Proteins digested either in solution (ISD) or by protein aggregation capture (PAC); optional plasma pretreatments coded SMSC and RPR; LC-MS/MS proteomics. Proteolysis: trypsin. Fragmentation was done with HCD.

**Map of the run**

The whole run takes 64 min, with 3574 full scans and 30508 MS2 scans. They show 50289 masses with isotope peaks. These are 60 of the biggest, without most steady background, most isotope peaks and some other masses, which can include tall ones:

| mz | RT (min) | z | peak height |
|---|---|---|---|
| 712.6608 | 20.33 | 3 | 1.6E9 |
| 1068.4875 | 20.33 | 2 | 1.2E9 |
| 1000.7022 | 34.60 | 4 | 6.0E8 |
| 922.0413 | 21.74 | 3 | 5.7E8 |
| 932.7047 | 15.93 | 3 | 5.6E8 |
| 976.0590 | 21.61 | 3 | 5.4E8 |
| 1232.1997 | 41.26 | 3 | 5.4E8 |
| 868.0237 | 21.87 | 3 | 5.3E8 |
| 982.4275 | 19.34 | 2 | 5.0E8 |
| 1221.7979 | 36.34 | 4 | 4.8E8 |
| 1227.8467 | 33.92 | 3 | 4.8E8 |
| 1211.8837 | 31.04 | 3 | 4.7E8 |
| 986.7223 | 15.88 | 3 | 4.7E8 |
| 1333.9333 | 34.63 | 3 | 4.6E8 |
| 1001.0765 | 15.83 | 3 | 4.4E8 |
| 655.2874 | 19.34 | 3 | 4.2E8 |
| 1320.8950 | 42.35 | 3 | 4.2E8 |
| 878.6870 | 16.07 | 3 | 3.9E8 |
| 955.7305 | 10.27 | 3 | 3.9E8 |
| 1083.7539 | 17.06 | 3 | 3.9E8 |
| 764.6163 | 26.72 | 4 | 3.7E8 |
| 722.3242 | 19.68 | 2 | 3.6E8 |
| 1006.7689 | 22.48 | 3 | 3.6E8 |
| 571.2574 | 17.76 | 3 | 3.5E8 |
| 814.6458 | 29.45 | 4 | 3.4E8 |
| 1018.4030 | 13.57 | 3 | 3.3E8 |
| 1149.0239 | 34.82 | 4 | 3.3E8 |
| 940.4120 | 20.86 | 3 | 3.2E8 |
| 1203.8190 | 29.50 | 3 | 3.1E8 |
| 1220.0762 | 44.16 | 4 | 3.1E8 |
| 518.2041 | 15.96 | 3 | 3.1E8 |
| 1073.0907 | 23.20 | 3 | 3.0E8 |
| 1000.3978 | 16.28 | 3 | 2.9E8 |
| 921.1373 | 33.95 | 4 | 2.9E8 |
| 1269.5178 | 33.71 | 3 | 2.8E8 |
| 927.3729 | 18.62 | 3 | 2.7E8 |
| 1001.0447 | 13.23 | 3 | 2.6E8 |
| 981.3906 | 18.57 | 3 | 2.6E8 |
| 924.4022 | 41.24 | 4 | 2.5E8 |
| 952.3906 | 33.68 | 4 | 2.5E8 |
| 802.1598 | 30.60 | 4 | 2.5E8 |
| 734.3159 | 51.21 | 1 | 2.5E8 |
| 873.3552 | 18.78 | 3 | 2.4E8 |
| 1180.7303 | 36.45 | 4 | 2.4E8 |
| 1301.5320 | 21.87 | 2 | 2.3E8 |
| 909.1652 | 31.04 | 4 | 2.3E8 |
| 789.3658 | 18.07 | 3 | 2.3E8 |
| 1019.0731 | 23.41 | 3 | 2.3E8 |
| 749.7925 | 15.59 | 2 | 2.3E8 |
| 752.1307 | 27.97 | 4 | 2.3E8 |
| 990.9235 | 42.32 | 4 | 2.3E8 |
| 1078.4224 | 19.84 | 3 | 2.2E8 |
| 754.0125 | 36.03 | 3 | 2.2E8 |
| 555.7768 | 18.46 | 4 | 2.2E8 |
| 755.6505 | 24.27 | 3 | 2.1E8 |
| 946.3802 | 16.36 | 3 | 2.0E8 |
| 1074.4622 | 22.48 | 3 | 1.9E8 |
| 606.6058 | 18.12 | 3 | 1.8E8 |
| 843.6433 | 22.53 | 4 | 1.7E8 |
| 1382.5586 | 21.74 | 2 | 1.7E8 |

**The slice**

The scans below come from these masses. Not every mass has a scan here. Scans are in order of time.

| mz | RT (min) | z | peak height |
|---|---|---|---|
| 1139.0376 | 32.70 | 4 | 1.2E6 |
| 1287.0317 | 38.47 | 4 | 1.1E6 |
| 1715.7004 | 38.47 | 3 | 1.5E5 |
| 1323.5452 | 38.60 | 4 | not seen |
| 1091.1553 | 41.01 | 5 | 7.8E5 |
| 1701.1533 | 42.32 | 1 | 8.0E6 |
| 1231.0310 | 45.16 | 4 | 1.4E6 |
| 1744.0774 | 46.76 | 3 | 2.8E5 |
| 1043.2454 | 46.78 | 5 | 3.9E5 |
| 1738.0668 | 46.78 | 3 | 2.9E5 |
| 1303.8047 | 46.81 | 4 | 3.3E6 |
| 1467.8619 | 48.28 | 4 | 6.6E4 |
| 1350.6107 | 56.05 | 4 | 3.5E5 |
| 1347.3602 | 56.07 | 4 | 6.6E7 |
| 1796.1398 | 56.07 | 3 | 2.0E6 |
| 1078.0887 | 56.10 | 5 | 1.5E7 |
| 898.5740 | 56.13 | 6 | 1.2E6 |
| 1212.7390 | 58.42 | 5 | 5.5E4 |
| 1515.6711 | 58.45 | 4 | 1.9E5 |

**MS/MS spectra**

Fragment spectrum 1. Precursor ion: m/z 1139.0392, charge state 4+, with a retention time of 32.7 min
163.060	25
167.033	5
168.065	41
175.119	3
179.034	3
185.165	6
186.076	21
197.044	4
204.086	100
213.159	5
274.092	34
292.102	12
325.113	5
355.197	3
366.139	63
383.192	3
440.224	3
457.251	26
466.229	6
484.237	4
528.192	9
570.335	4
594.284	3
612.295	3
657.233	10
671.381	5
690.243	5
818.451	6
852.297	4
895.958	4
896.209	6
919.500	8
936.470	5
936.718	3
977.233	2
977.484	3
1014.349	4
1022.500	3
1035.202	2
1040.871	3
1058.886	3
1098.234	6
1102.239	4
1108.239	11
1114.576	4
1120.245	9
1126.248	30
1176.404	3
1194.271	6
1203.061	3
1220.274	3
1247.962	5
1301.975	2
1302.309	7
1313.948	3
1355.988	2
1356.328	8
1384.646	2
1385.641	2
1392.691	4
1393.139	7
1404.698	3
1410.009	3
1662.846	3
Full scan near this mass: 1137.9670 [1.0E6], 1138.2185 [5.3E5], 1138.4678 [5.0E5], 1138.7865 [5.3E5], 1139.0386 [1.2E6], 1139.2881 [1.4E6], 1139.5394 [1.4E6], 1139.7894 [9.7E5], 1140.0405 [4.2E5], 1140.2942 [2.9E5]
Annotation: none
Assignment: not identified

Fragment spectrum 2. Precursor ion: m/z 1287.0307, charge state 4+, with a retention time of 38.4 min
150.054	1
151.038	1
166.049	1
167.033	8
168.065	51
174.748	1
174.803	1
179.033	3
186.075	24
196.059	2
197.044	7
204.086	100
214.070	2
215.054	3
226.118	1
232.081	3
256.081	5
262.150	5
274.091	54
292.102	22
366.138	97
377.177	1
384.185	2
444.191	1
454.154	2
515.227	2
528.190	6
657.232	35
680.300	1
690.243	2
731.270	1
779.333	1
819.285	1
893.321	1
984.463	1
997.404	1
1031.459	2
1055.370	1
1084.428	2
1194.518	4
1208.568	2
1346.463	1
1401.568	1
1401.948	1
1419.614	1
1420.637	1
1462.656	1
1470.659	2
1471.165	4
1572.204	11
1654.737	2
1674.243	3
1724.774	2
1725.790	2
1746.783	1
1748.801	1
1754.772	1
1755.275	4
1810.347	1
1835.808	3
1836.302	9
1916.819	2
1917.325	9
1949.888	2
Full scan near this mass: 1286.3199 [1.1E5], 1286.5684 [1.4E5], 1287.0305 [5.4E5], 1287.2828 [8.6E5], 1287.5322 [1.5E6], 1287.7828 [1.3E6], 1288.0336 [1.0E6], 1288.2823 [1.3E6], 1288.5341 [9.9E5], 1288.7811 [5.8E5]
Annotation: y2 +SR (262.150), y3 +D (377.177), y6 +C[+57.0215]LE (779.333), y8 +SM (997.404), y9 +S (1084.428), b4 (444.191), b5 +A (515.227), b10 (1031.459), b11 +Y (1194.518), HexNAc-2H2O oxonium (168.065), HexNAc-H2O oxonium (186.075), HexNAc oxonium (204.086), NeuAc-H2O oxonium (274.091), NeuAc oxonium (292.102), HexHexNAc oxonium (366.138), Hex2HexNAc oxonium (528.190), HexHexNAcNeuAc oxonium (657.232), Y0^2 (1470.659), Y1^2 (1572.204), Y3^2 (1754.772), Y4^2 (1835.808), Y5^2 (1916.819), int PQ (226.118), int PSQA (384.185), int PTGNFY (680.300), Y0^2+i (1471.165), Y3^2+i (1755.275), Y4^2+i (1836.302), Y5^2+i (1917.325)
Assignment: MPSQAPTGNFYPQPLLN[+2204.7724]SSMC[+57.0215]LEDSR (confidence 90%)

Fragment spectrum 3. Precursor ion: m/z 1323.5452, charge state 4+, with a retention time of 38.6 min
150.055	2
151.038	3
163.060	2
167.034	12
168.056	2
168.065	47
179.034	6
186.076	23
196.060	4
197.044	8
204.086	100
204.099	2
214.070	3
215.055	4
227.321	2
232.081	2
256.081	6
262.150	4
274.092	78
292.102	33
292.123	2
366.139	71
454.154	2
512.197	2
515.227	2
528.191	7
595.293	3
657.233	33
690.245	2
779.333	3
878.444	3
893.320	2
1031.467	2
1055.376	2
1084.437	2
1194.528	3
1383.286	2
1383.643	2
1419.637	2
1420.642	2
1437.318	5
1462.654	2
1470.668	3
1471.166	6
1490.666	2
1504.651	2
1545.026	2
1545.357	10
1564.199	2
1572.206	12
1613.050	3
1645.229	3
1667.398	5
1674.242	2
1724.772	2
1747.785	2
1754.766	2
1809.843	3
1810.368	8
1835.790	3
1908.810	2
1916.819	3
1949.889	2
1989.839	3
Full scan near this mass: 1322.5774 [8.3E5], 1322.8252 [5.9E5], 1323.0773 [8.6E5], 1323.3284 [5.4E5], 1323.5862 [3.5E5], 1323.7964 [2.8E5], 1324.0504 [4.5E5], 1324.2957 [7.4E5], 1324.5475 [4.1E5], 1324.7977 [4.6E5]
Annotation: y2 +SR (262.150), y6 (779.333), y9 +SSM (1084.437), b5 (515.227), b10 (1031.467), b11 +Y (1194.528), b13 +PQ (1419.637), HexNAc-2H2O oxonium (168.065), HexNAc-H2O oxonium (186.076), HexNAc oxonium (204.086), NeuAc-H2O oxonium (274.092), NeuAc oxonium (292.102), HexHexNAc oxonium (366.139), HexHexNAcFuc oxonium (512.197), Hex2HexNAc oxonium (528.191), HexHexNAcNeuAc oxonium (657.233), Y0^2 (1470.668), Y1^2 (1572.206), Y1+Fuc^2 (1645.229), Y3^2 (1754.766), Y4^2 (1835.790), Y5^2 (1916.819), b13+i (1420.642), Y0^2+i (1471.166)
Assignment: MPSQAPTGNFYPQPLLN[+2350.8304]SSMC[+57.0215]LEDSR (confidence 90%)

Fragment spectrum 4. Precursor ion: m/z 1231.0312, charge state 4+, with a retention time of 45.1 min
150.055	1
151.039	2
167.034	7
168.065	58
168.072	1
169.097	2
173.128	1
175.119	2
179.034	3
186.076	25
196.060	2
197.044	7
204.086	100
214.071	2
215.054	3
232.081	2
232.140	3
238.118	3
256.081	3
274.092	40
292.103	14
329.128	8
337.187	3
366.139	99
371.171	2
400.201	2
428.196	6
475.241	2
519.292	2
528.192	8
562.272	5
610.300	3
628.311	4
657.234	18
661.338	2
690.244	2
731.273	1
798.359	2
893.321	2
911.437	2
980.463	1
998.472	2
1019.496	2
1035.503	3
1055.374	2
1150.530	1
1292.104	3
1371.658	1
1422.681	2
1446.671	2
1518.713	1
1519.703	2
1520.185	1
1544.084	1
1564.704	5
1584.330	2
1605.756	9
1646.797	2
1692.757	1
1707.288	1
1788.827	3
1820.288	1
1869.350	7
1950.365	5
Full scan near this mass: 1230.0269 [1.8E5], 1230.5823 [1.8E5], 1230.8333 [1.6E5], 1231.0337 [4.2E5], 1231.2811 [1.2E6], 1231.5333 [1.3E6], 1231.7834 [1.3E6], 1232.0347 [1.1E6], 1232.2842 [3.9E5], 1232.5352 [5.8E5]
Annotation: y1 +R (175.119), y2 +G (232.140), y4 +GW (475.241), y5 +S (562.272), y6 +V (661.338), y9 +TC[+57.0215]I (1035.503), y10 +D (1150.530), b6 (628.311), b8 +PW (911.437), b9 +S (998.472), b12 +PYL (1371.658), b14 +FQ (1646.797), b6-18 (610.300), b9-18 (980.463), a2 (173.128), HexNAc-2H2O oxonium (168.065), HexNAc-H2O oxonium (186.076), HexNAc oxonium (204.086), NeuAc-H2O oxonium (274.092), NeuAc oxonium (292.103), HexHexNAc oxonium (366.139), Hex2HexNAc oxonium (528.192), HexHexNAcNeuAc oxonium (657.234), Y1^2 (1605.756), Y2^2 (1707.288), Y4^2 (1869.350), Y5^2 (1950.365), int PA (169.097), int PAC[+57.0215] (329.128), int PWS (371.171), int PAC[+57.0215]V (428.196)
Assignment: SIPAC[+57.0215]VPWSPYLFQPN[+1913.6770]DTC[+57.0215]IVSGWGR (confidence 90%)

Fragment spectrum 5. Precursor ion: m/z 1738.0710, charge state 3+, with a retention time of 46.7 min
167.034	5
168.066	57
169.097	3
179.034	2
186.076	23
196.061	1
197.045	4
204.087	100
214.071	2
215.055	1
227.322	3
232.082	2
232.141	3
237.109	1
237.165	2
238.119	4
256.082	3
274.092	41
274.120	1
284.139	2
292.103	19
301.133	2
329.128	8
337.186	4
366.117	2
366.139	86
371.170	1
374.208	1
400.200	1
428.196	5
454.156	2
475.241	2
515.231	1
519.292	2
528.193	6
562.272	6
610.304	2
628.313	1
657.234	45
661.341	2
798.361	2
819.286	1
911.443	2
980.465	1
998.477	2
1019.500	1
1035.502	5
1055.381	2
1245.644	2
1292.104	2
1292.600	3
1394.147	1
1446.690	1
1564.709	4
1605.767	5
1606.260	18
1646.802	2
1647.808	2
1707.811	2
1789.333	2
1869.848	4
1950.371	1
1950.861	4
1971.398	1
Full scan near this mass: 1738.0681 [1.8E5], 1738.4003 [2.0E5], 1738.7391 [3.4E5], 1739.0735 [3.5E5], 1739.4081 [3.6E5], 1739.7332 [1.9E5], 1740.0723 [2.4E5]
Annotation: y2 +GR (232.141), y4 +GW (475.241), y5 +S (562.272), y6 +V (661.341), y9 +TC[+57.0215]I (1035.502), b6 (628.313), b8 +PW (911.443), b9 +S (998.477), b14 (1646.802), b6-18 (610.304), b9-18 (980.465), HexNAc-2H2O oxonium (168.066), HexNAc-H2O oxonium (186.076), HexNAc oxonium (204.087), NeuAc-H2O oxonium (274.092), NeuAc oxonium (292.103), HexHexNAc oxonium (366.139), Hex2HexNAc oxonium (528.193), HexHexNAcNeuAc oxonium (657.234), Y1^2 (1605.767), Y5^2 (1950.371), int PA (169.097), int WS (274.120), int PW (284.139), int PAC[+57.0215] (329.128), int PWS (371.170), int PYL (374.208), int PAC[+57.0215]V (428.196), Y1^2+i (1606.260), b14+i (1647.808), Y5^2+i (1950.861)
Assignment: SIPAC[+57.0215]VPWSPYLFQPN[+2204.7724]DTC[+57.0215]IVSGWGR (confidence 90%)

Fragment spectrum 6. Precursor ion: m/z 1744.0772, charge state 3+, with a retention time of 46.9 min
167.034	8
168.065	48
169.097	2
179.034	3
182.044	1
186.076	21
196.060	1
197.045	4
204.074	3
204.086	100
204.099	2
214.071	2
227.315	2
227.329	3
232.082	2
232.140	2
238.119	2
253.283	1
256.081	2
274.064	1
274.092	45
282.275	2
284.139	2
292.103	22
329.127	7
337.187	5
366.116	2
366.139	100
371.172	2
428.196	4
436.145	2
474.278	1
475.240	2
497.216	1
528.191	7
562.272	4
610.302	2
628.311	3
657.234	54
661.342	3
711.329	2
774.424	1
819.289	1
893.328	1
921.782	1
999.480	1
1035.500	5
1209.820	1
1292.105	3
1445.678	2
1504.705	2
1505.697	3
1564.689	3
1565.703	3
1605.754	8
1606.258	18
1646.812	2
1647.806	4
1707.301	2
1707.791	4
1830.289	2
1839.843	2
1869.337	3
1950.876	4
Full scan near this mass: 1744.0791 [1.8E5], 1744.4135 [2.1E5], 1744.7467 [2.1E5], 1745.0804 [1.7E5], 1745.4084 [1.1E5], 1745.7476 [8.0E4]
Annotation: y2 +GR (232.140), y4 +GW (475.240), y5 +S (562.272), y6 +V (661.342), y7 +I (774.424), y9 +TC[+57.0215] (1035.500), b6 (628.311), b14 (1646.812), b6-18 (610.302), HexNAc-2H2O oxonium (168.065), HexNAc-H2O oxonium (186.076), HexNAc oxonium (204.086), HexHexNAc oxonium (366.139), Hex2HexNAc oxonium (528.191), Y1^2 (1605.754), Y2^2 (1707.301), Y4^2 (1869.337), int PA (169.097), int PW (284.139), int PAC[+57.0215] (329.127), int PWS (371.172), int PAC[+57.0215]V (428.196), int PAC[+57.0215]VPW (711.329), Y1^2+i (1606.258), b14+i (1647.806), Y2^2+i (1707.791)
Assignment: SIPAC[+57.0215]VPWSPYLFQPNDTC[+57.0215]IVSGWGR, glycosylated (about 2223 Da of glycan, composition uncertain) (confidence 90%)

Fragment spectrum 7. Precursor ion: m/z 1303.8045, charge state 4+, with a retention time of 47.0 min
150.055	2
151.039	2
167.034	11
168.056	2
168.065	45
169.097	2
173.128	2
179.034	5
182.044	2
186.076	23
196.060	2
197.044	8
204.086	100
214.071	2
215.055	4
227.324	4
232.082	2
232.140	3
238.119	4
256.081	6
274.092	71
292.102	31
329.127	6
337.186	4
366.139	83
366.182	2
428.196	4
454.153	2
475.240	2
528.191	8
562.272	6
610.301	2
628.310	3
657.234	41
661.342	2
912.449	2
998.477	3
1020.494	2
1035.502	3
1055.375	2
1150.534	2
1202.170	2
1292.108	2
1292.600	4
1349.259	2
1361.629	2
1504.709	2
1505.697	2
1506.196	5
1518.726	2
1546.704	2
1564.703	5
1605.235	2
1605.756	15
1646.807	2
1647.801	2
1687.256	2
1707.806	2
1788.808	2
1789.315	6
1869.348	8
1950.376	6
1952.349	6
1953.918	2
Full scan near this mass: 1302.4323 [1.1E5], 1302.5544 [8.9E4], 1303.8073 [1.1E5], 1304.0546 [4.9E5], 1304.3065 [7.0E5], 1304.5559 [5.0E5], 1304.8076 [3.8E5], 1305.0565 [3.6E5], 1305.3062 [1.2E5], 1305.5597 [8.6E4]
Annotation: y2 +GR (232.140), y4 +GW (475.240), y5 +S (562.272), y6 +V (661.342), y9 +TC[+57.0215]I (1035.502), y10 +D (1150.534), y12 +PN (1361.629), b6 (628.310), b9 +PWS (998.477), b14 (1646.807), b6-18 (610.301), a2 (173.128), HexNAc-2H2O oxonium (168.065), HexNAc-H2O oxonium (186.076), HexNAc oxonium (204.086), NeuAc-H2O oxonium (274.092), NeuAc oxonium (292.102), HexHexNAc oxonium (366.139), Hex2HexNAc oxonium (528.191), HexHexNAcNeuAc oxonium (657.234), Y1^2 (1605.756), Y4^2 (1869.348), Y5^2 (1950.376), int PA (169.097), int PAC[+57.0215] (329.127), int PAC[+57.0215]V (428.196), b14+i (1647.801)
Assignment: SIPAC[+57.0215]VPWSPYLFQPN[+2204.7724]DTC[+57.0215]IVSGWGR (confidence 90%)

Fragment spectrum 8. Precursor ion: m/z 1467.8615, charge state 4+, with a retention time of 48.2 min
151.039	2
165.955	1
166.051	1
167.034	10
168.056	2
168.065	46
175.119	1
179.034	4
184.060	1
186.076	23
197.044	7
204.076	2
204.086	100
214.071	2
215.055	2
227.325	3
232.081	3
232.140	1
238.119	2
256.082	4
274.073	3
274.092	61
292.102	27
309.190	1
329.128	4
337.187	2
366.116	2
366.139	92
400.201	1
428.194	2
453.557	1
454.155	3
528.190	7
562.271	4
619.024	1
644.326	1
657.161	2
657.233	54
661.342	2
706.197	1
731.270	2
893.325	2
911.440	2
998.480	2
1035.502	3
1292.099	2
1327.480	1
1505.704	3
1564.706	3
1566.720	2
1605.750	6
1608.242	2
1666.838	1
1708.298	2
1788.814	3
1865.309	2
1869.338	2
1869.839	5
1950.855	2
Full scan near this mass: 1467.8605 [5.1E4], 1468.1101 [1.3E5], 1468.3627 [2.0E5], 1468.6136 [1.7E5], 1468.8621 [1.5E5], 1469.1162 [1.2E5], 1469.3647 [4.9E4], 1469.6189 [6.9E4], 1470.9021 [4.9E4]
Annotation: y1 +R (175.119), y2 +G (232.140), y5 +SGW (562.271), y6 +V (661.342), y9 +TC[+57.0215]I (1035.502), b8 (911.440), b9 +S (998.480), HexNAc-2H2O oxonium (168.065), HexNAc-H2O oxonium (186.076), HexNAc oxonium (204.086), NeuAc-H2O oxonium (274.092), NeuAc oxonium (292.102), HexHexNAc oxonium (366.139), Hex2HexNAc oxonium (528.190), HexHexNAcNeuAc oxonium (657.233), Y1^2 (1605.750), Y4^2 (1869.338), int PAC[+57.0215] (329.128), int PAC[+57.0215]V (428.194), Y4^2+i (1869.839)
Assignment: SIPAC[+57.0215]VPWSPYLFQPN[+2861.0001]DTC[+57.0215]IVSGWGR (confidence 90%)

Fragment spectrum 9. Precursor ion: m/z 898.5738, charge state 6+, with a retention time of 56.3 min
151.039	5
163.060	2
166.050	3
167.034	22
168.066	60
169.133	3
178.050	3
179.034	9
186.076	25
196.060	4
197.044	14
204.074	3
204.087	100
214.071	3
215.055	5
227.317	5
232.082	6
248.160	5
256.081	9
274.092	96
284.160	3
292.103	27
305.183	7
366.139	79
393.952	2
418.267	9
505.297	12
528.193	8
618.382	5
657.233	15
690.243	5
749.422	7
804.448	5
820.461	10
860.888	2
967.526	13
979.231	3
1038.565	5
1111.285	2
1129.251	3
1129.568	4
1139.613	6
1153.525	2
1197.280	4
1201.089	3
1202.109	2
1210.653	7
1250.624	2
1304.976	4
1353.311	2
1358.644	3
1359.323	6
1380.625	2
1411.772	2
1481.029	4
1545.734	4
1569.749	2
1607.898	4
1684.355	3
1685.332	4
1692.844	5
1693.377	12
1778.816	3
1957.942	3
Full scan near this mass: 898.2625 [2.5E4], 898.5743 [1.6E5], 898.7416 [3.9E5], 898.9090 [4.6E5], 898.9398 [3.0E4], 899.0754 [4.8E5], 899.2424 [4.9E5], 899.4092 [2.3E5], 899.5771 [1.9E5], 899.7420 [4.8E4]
Annotation: y2 +TK (248.160), y3 +G (305.183), y4 +L (418.267), y5 +S (505.297), y6 +L (618.382), y7 +M (749.422), y8 +A (820.461), y9 +F (967.526), y10 +A (1038.565), y11 +T (1139.613), y12 +A (1210.653), HexNAc-2H2O oxonium (168.066), HexNAc-H2O oxonium (186.076), HexNAc oxonium (204.087), NeuAc-H2O oxonium (274.092), NeuAc oxonium (292.103), HexHexNAc oxonium (366.139), Hex2HexNAc oxonium (528.193), HexHexNAcNeuAc oxonium (657.233), Y5^3 (1358.644), Y1^2 (1692.844), int SPV (284.160)
Assignment: QLAHQSN[+2204.7724]STNIFFSPVSIATAFAMLSLGTK (confidence 90%)

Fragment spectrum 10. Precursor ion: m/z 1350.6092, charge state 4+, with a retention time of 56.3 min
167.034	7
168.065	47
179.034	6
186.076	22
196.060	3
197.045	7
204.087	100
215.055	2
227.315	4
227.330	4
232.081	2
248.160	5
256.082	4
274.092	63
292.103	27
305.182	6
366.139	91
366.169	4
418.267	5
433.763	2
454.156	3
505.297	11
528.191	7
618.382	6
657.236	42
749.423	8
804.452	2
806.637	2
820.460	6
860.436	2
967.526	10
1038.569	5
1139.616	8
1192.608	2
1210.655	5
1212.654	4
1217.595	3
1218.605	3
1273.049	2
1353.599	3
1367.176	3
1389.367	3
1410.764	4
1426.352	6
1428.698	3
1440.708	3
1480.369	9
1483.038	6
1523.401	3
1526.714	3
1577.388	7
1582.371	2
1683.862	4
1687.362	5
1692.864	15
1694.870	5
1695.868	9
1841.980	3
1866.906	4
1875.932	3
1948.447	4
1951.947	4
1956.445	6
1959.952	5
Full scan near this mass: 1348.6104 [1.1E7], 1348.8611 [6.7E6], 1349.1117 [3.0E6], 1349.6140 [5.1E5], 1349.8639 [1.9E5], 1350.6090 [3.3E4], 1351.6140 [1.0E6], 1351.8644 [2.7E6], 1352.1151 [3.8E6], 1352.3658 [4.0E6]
Annotation: y2 +TK (248.160), y3 +G (305.182), y4 +L (418.267), y5 +S (505.297), y6 +L (618.382), y7 +M (749.423), y8 +A (820.460), y9 +F (967.526), y10 +A (1038.569), y11 +T (1139.616), y12 +A (1210.655), y14 +SI (1410.764), HexNAc-2H2O oxonium (168.065), HexNAc-H2O oxonium (186.076), HexNAc oxonium (204.087), HexHexNAc oxonium (366.139), Hex2HexNAc oxonium (528.191), Y1^2 (1692.864), Y4^2 (1956.445)
Assignment: QLAHQSNSTNIFFSPVSIATAFAMLSLGTK with an N-glycan of about 2216 Da, composition not settled, taking the precursor as the M+2 isotope peak (confidence 90%)

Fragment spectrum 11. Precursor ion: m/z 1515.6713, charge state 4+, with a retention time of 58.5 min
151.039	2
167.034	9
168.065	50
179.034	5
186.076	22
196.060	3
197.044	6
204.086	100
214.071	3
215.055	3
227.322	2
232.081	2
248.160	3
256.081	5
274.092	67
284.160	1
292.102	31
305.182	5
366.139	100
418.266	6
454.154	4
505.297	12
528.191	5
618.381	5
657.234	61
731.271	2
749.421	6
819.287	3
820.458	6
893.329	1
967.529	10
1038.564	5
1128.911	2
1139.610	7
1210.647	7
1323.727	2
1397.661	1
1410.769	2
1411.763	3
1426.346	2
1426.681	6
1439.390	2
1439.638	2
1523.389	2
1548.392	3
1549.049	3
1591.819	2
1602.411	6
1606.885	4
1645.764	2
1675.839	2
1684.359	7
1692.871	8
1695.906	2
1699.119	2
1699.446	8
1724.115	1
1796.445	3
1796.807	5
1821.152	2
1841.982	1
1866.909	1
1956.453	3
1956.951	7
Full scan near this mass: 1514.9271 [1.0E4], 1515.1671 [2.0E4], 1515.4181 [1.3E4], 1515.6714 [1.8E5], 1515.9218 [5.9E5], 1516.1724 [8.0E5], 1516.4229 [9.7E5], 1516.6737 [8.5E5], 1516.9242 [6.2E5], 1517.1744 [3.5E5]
Annotation: y2 +TK (248.160), y3 +G (305.182), y4 +L (418.266), y5 +S (505.297), y6 +L (618.381), y7 +M (749.421), y8 +A (820.458), y9 +F (967.529), y10 +A (1038.564), y11 +T (1139.610), y12 +A (1210.647), y13 +I (1323.727), y14 +S (1410.769), y16 +PV (1606.885), HexNAc-2H2O oxonium (168.065), HexNAc-H2O oxonium (186.076), HexNAc oxonium (204.086), NeuAc-H2O oxonium (274.092), NeuAc oxonium (292.102), HexHexNAc oxonium (366.139), Hex2HexNAc oxonium (528.191), HexHexNAcNeuAc oxonium (657.234), Y1^3 (1128.911), Y1^2 (1692.871), Y4^2 (1956.453), int SPV (284.160), y14+i (1411.763), Y4^2+i (1956.951)
Assignment: QLAHQSNSTNIFFSPVSIATAFAMLSLGTK carrying about 2878 Da of N-glycan of unsettled composition (confidence 90%)

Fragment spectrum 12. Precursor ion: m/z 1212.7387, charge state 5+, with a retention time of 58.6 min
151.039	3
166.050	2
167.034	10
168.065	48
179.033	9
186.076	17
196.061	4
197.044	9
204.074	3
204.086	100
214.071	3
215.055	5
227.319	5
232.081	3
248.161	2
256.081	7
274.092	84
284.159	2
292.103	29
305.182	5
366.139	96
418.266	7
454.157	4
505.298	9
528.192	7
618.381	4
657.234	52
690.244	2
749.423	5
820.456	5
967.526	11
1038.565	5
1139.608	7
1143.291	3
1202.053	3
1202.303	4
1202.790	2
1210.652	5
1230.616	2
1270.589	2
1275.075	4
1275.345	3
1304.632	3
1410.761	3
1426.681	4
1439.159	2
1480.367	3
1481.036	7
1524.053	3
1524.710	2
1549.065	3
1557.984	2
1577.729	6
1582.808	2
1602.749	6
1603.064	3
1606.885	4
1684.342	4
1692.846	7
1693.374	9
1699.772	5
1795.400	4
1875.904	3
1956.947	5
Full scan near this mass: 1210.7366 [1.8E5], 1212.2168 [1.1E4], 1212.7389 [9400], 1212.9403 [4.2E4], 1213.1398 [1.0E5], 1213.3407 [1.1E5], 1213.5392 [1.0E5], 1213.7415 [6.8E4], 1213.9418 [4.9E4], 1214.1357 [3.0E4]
Annotation: y2 +TK (248.161), y3 +G (305.182), y4 +L (418.266), y5 +S (505.298), y6 +L (618.381), y7 +M (749.423), y8 +A (820.456), y9 +F (967.526), y10 +A (1038.565), y11 +T (1139.608), y12 +A (1210.652), y14 +SI (1410.761), y16 +PV (1606.885), HexNAc-2H2O oxonium (168.065), HexNAc-H2O oxonium (186.076), HexNAc oxonium (204.086), NeuAc-H2O oxonium (274.092), NeuAc oxonium (292.103), HexHexNAc oxonium (366.139), Hex2HexNAc oxonium (528.192), HexHexNAcNeuAc oxonium (657.234), Y4^3 (1304.632), Y1^2 (1692.846), int SPV (284.159)
Assignment: QLAHQSNSTNIFFSPVSIATAFAMLSLGTK plus an N-glycan near 2878 Da; its composition is open (confidence 90%)

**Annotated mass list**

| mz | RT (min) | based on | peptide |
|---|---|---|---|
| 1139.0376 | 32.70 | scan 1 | unknown |
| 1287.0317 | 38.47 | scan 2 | MPSQAPTGNFYPQPLLN[+2204.7724]SSMC[+57.0215]LEDSR |
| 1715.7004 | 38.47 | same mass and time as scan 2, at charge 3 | MPSQAPTGNFYPQPLLN[+2204.7724]SSMC[+57.0215]LEDSR |
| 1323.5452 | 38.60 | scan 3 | MPSQAPTGNFYPQPLLN[+2350.8304]SSMC[+57.0215]LEDSR |
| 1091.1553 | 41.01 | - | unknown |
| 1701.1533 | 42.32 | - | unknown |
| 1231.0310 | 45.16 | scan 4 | SIPAC[+57.0215]VPWSPYLFQPN[+1913.6770]DTC[+57.0215]IVSGWGR |
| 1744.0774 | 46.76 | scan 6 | SIPAC[+57.0215]VPWSPYLFQPNDTC[+57.0215]IVSGWGR, glycosylated (about 2223 Da of glycan, composition uncertain) |
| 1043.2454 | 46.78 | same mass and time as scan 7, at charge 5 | SIPAC[+57.0215]VPWSPYLFQPN[+2204.7724]DTC[+57.0215]IVSGWGR |
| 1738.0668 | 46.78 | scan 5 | SIPAC[+57.0215]VPWSPYLFQPN[+2204.7724]DTC[+57.0215]IVSGWGR |
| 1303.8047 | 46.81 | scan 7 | SIPAC[+57.0215]VPWSPYLFQPN[+2204.7724]DTC[+57.0215]IVSGWGR |
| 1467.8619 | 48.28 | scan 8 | SIPAC[+57.0215]VPWSPYLFQPN[+2861.0001]DTC[+57.0215]IVSGWGR |
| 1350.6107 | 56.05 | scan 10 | QLAHQSNSTNIFFSPVSIATAFAMLSLGTK plus an N-glycan near 2216 Da; its composition is open, taking the precursor as the M+2 isotope peak |
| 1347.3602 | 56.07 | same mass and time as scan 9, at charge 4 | QLAHQSN[+2204.7724]STNIFFSPVSIATAFAMLSLGTK |
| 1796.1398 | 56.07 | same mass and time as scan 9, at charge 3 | QLAHQSN[+2204.7724]STNIFFSPVSIATAFAMLSLGTK |
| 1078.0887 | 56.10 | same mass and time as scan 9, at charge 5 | QLAHQSN[+2204.7724]STNIFFSPVSIATAFAMLSLGTK |
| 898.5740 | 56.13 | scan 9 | QLAHQSN[+2204.7724]STNIFFSPVSIATAFAMLSLGTK |
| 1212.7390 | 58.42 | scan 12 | QLAHQSNSTNIFFSPVSIATAFAMLSLGTK plus an N-glycan near 2878 Da; its composition is open |
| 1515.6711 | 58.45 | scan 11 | QLAHQSNSTNIFFSPVSIATAFAMLSLGTK with an N-glycan of about 2878 Da, composition not settled |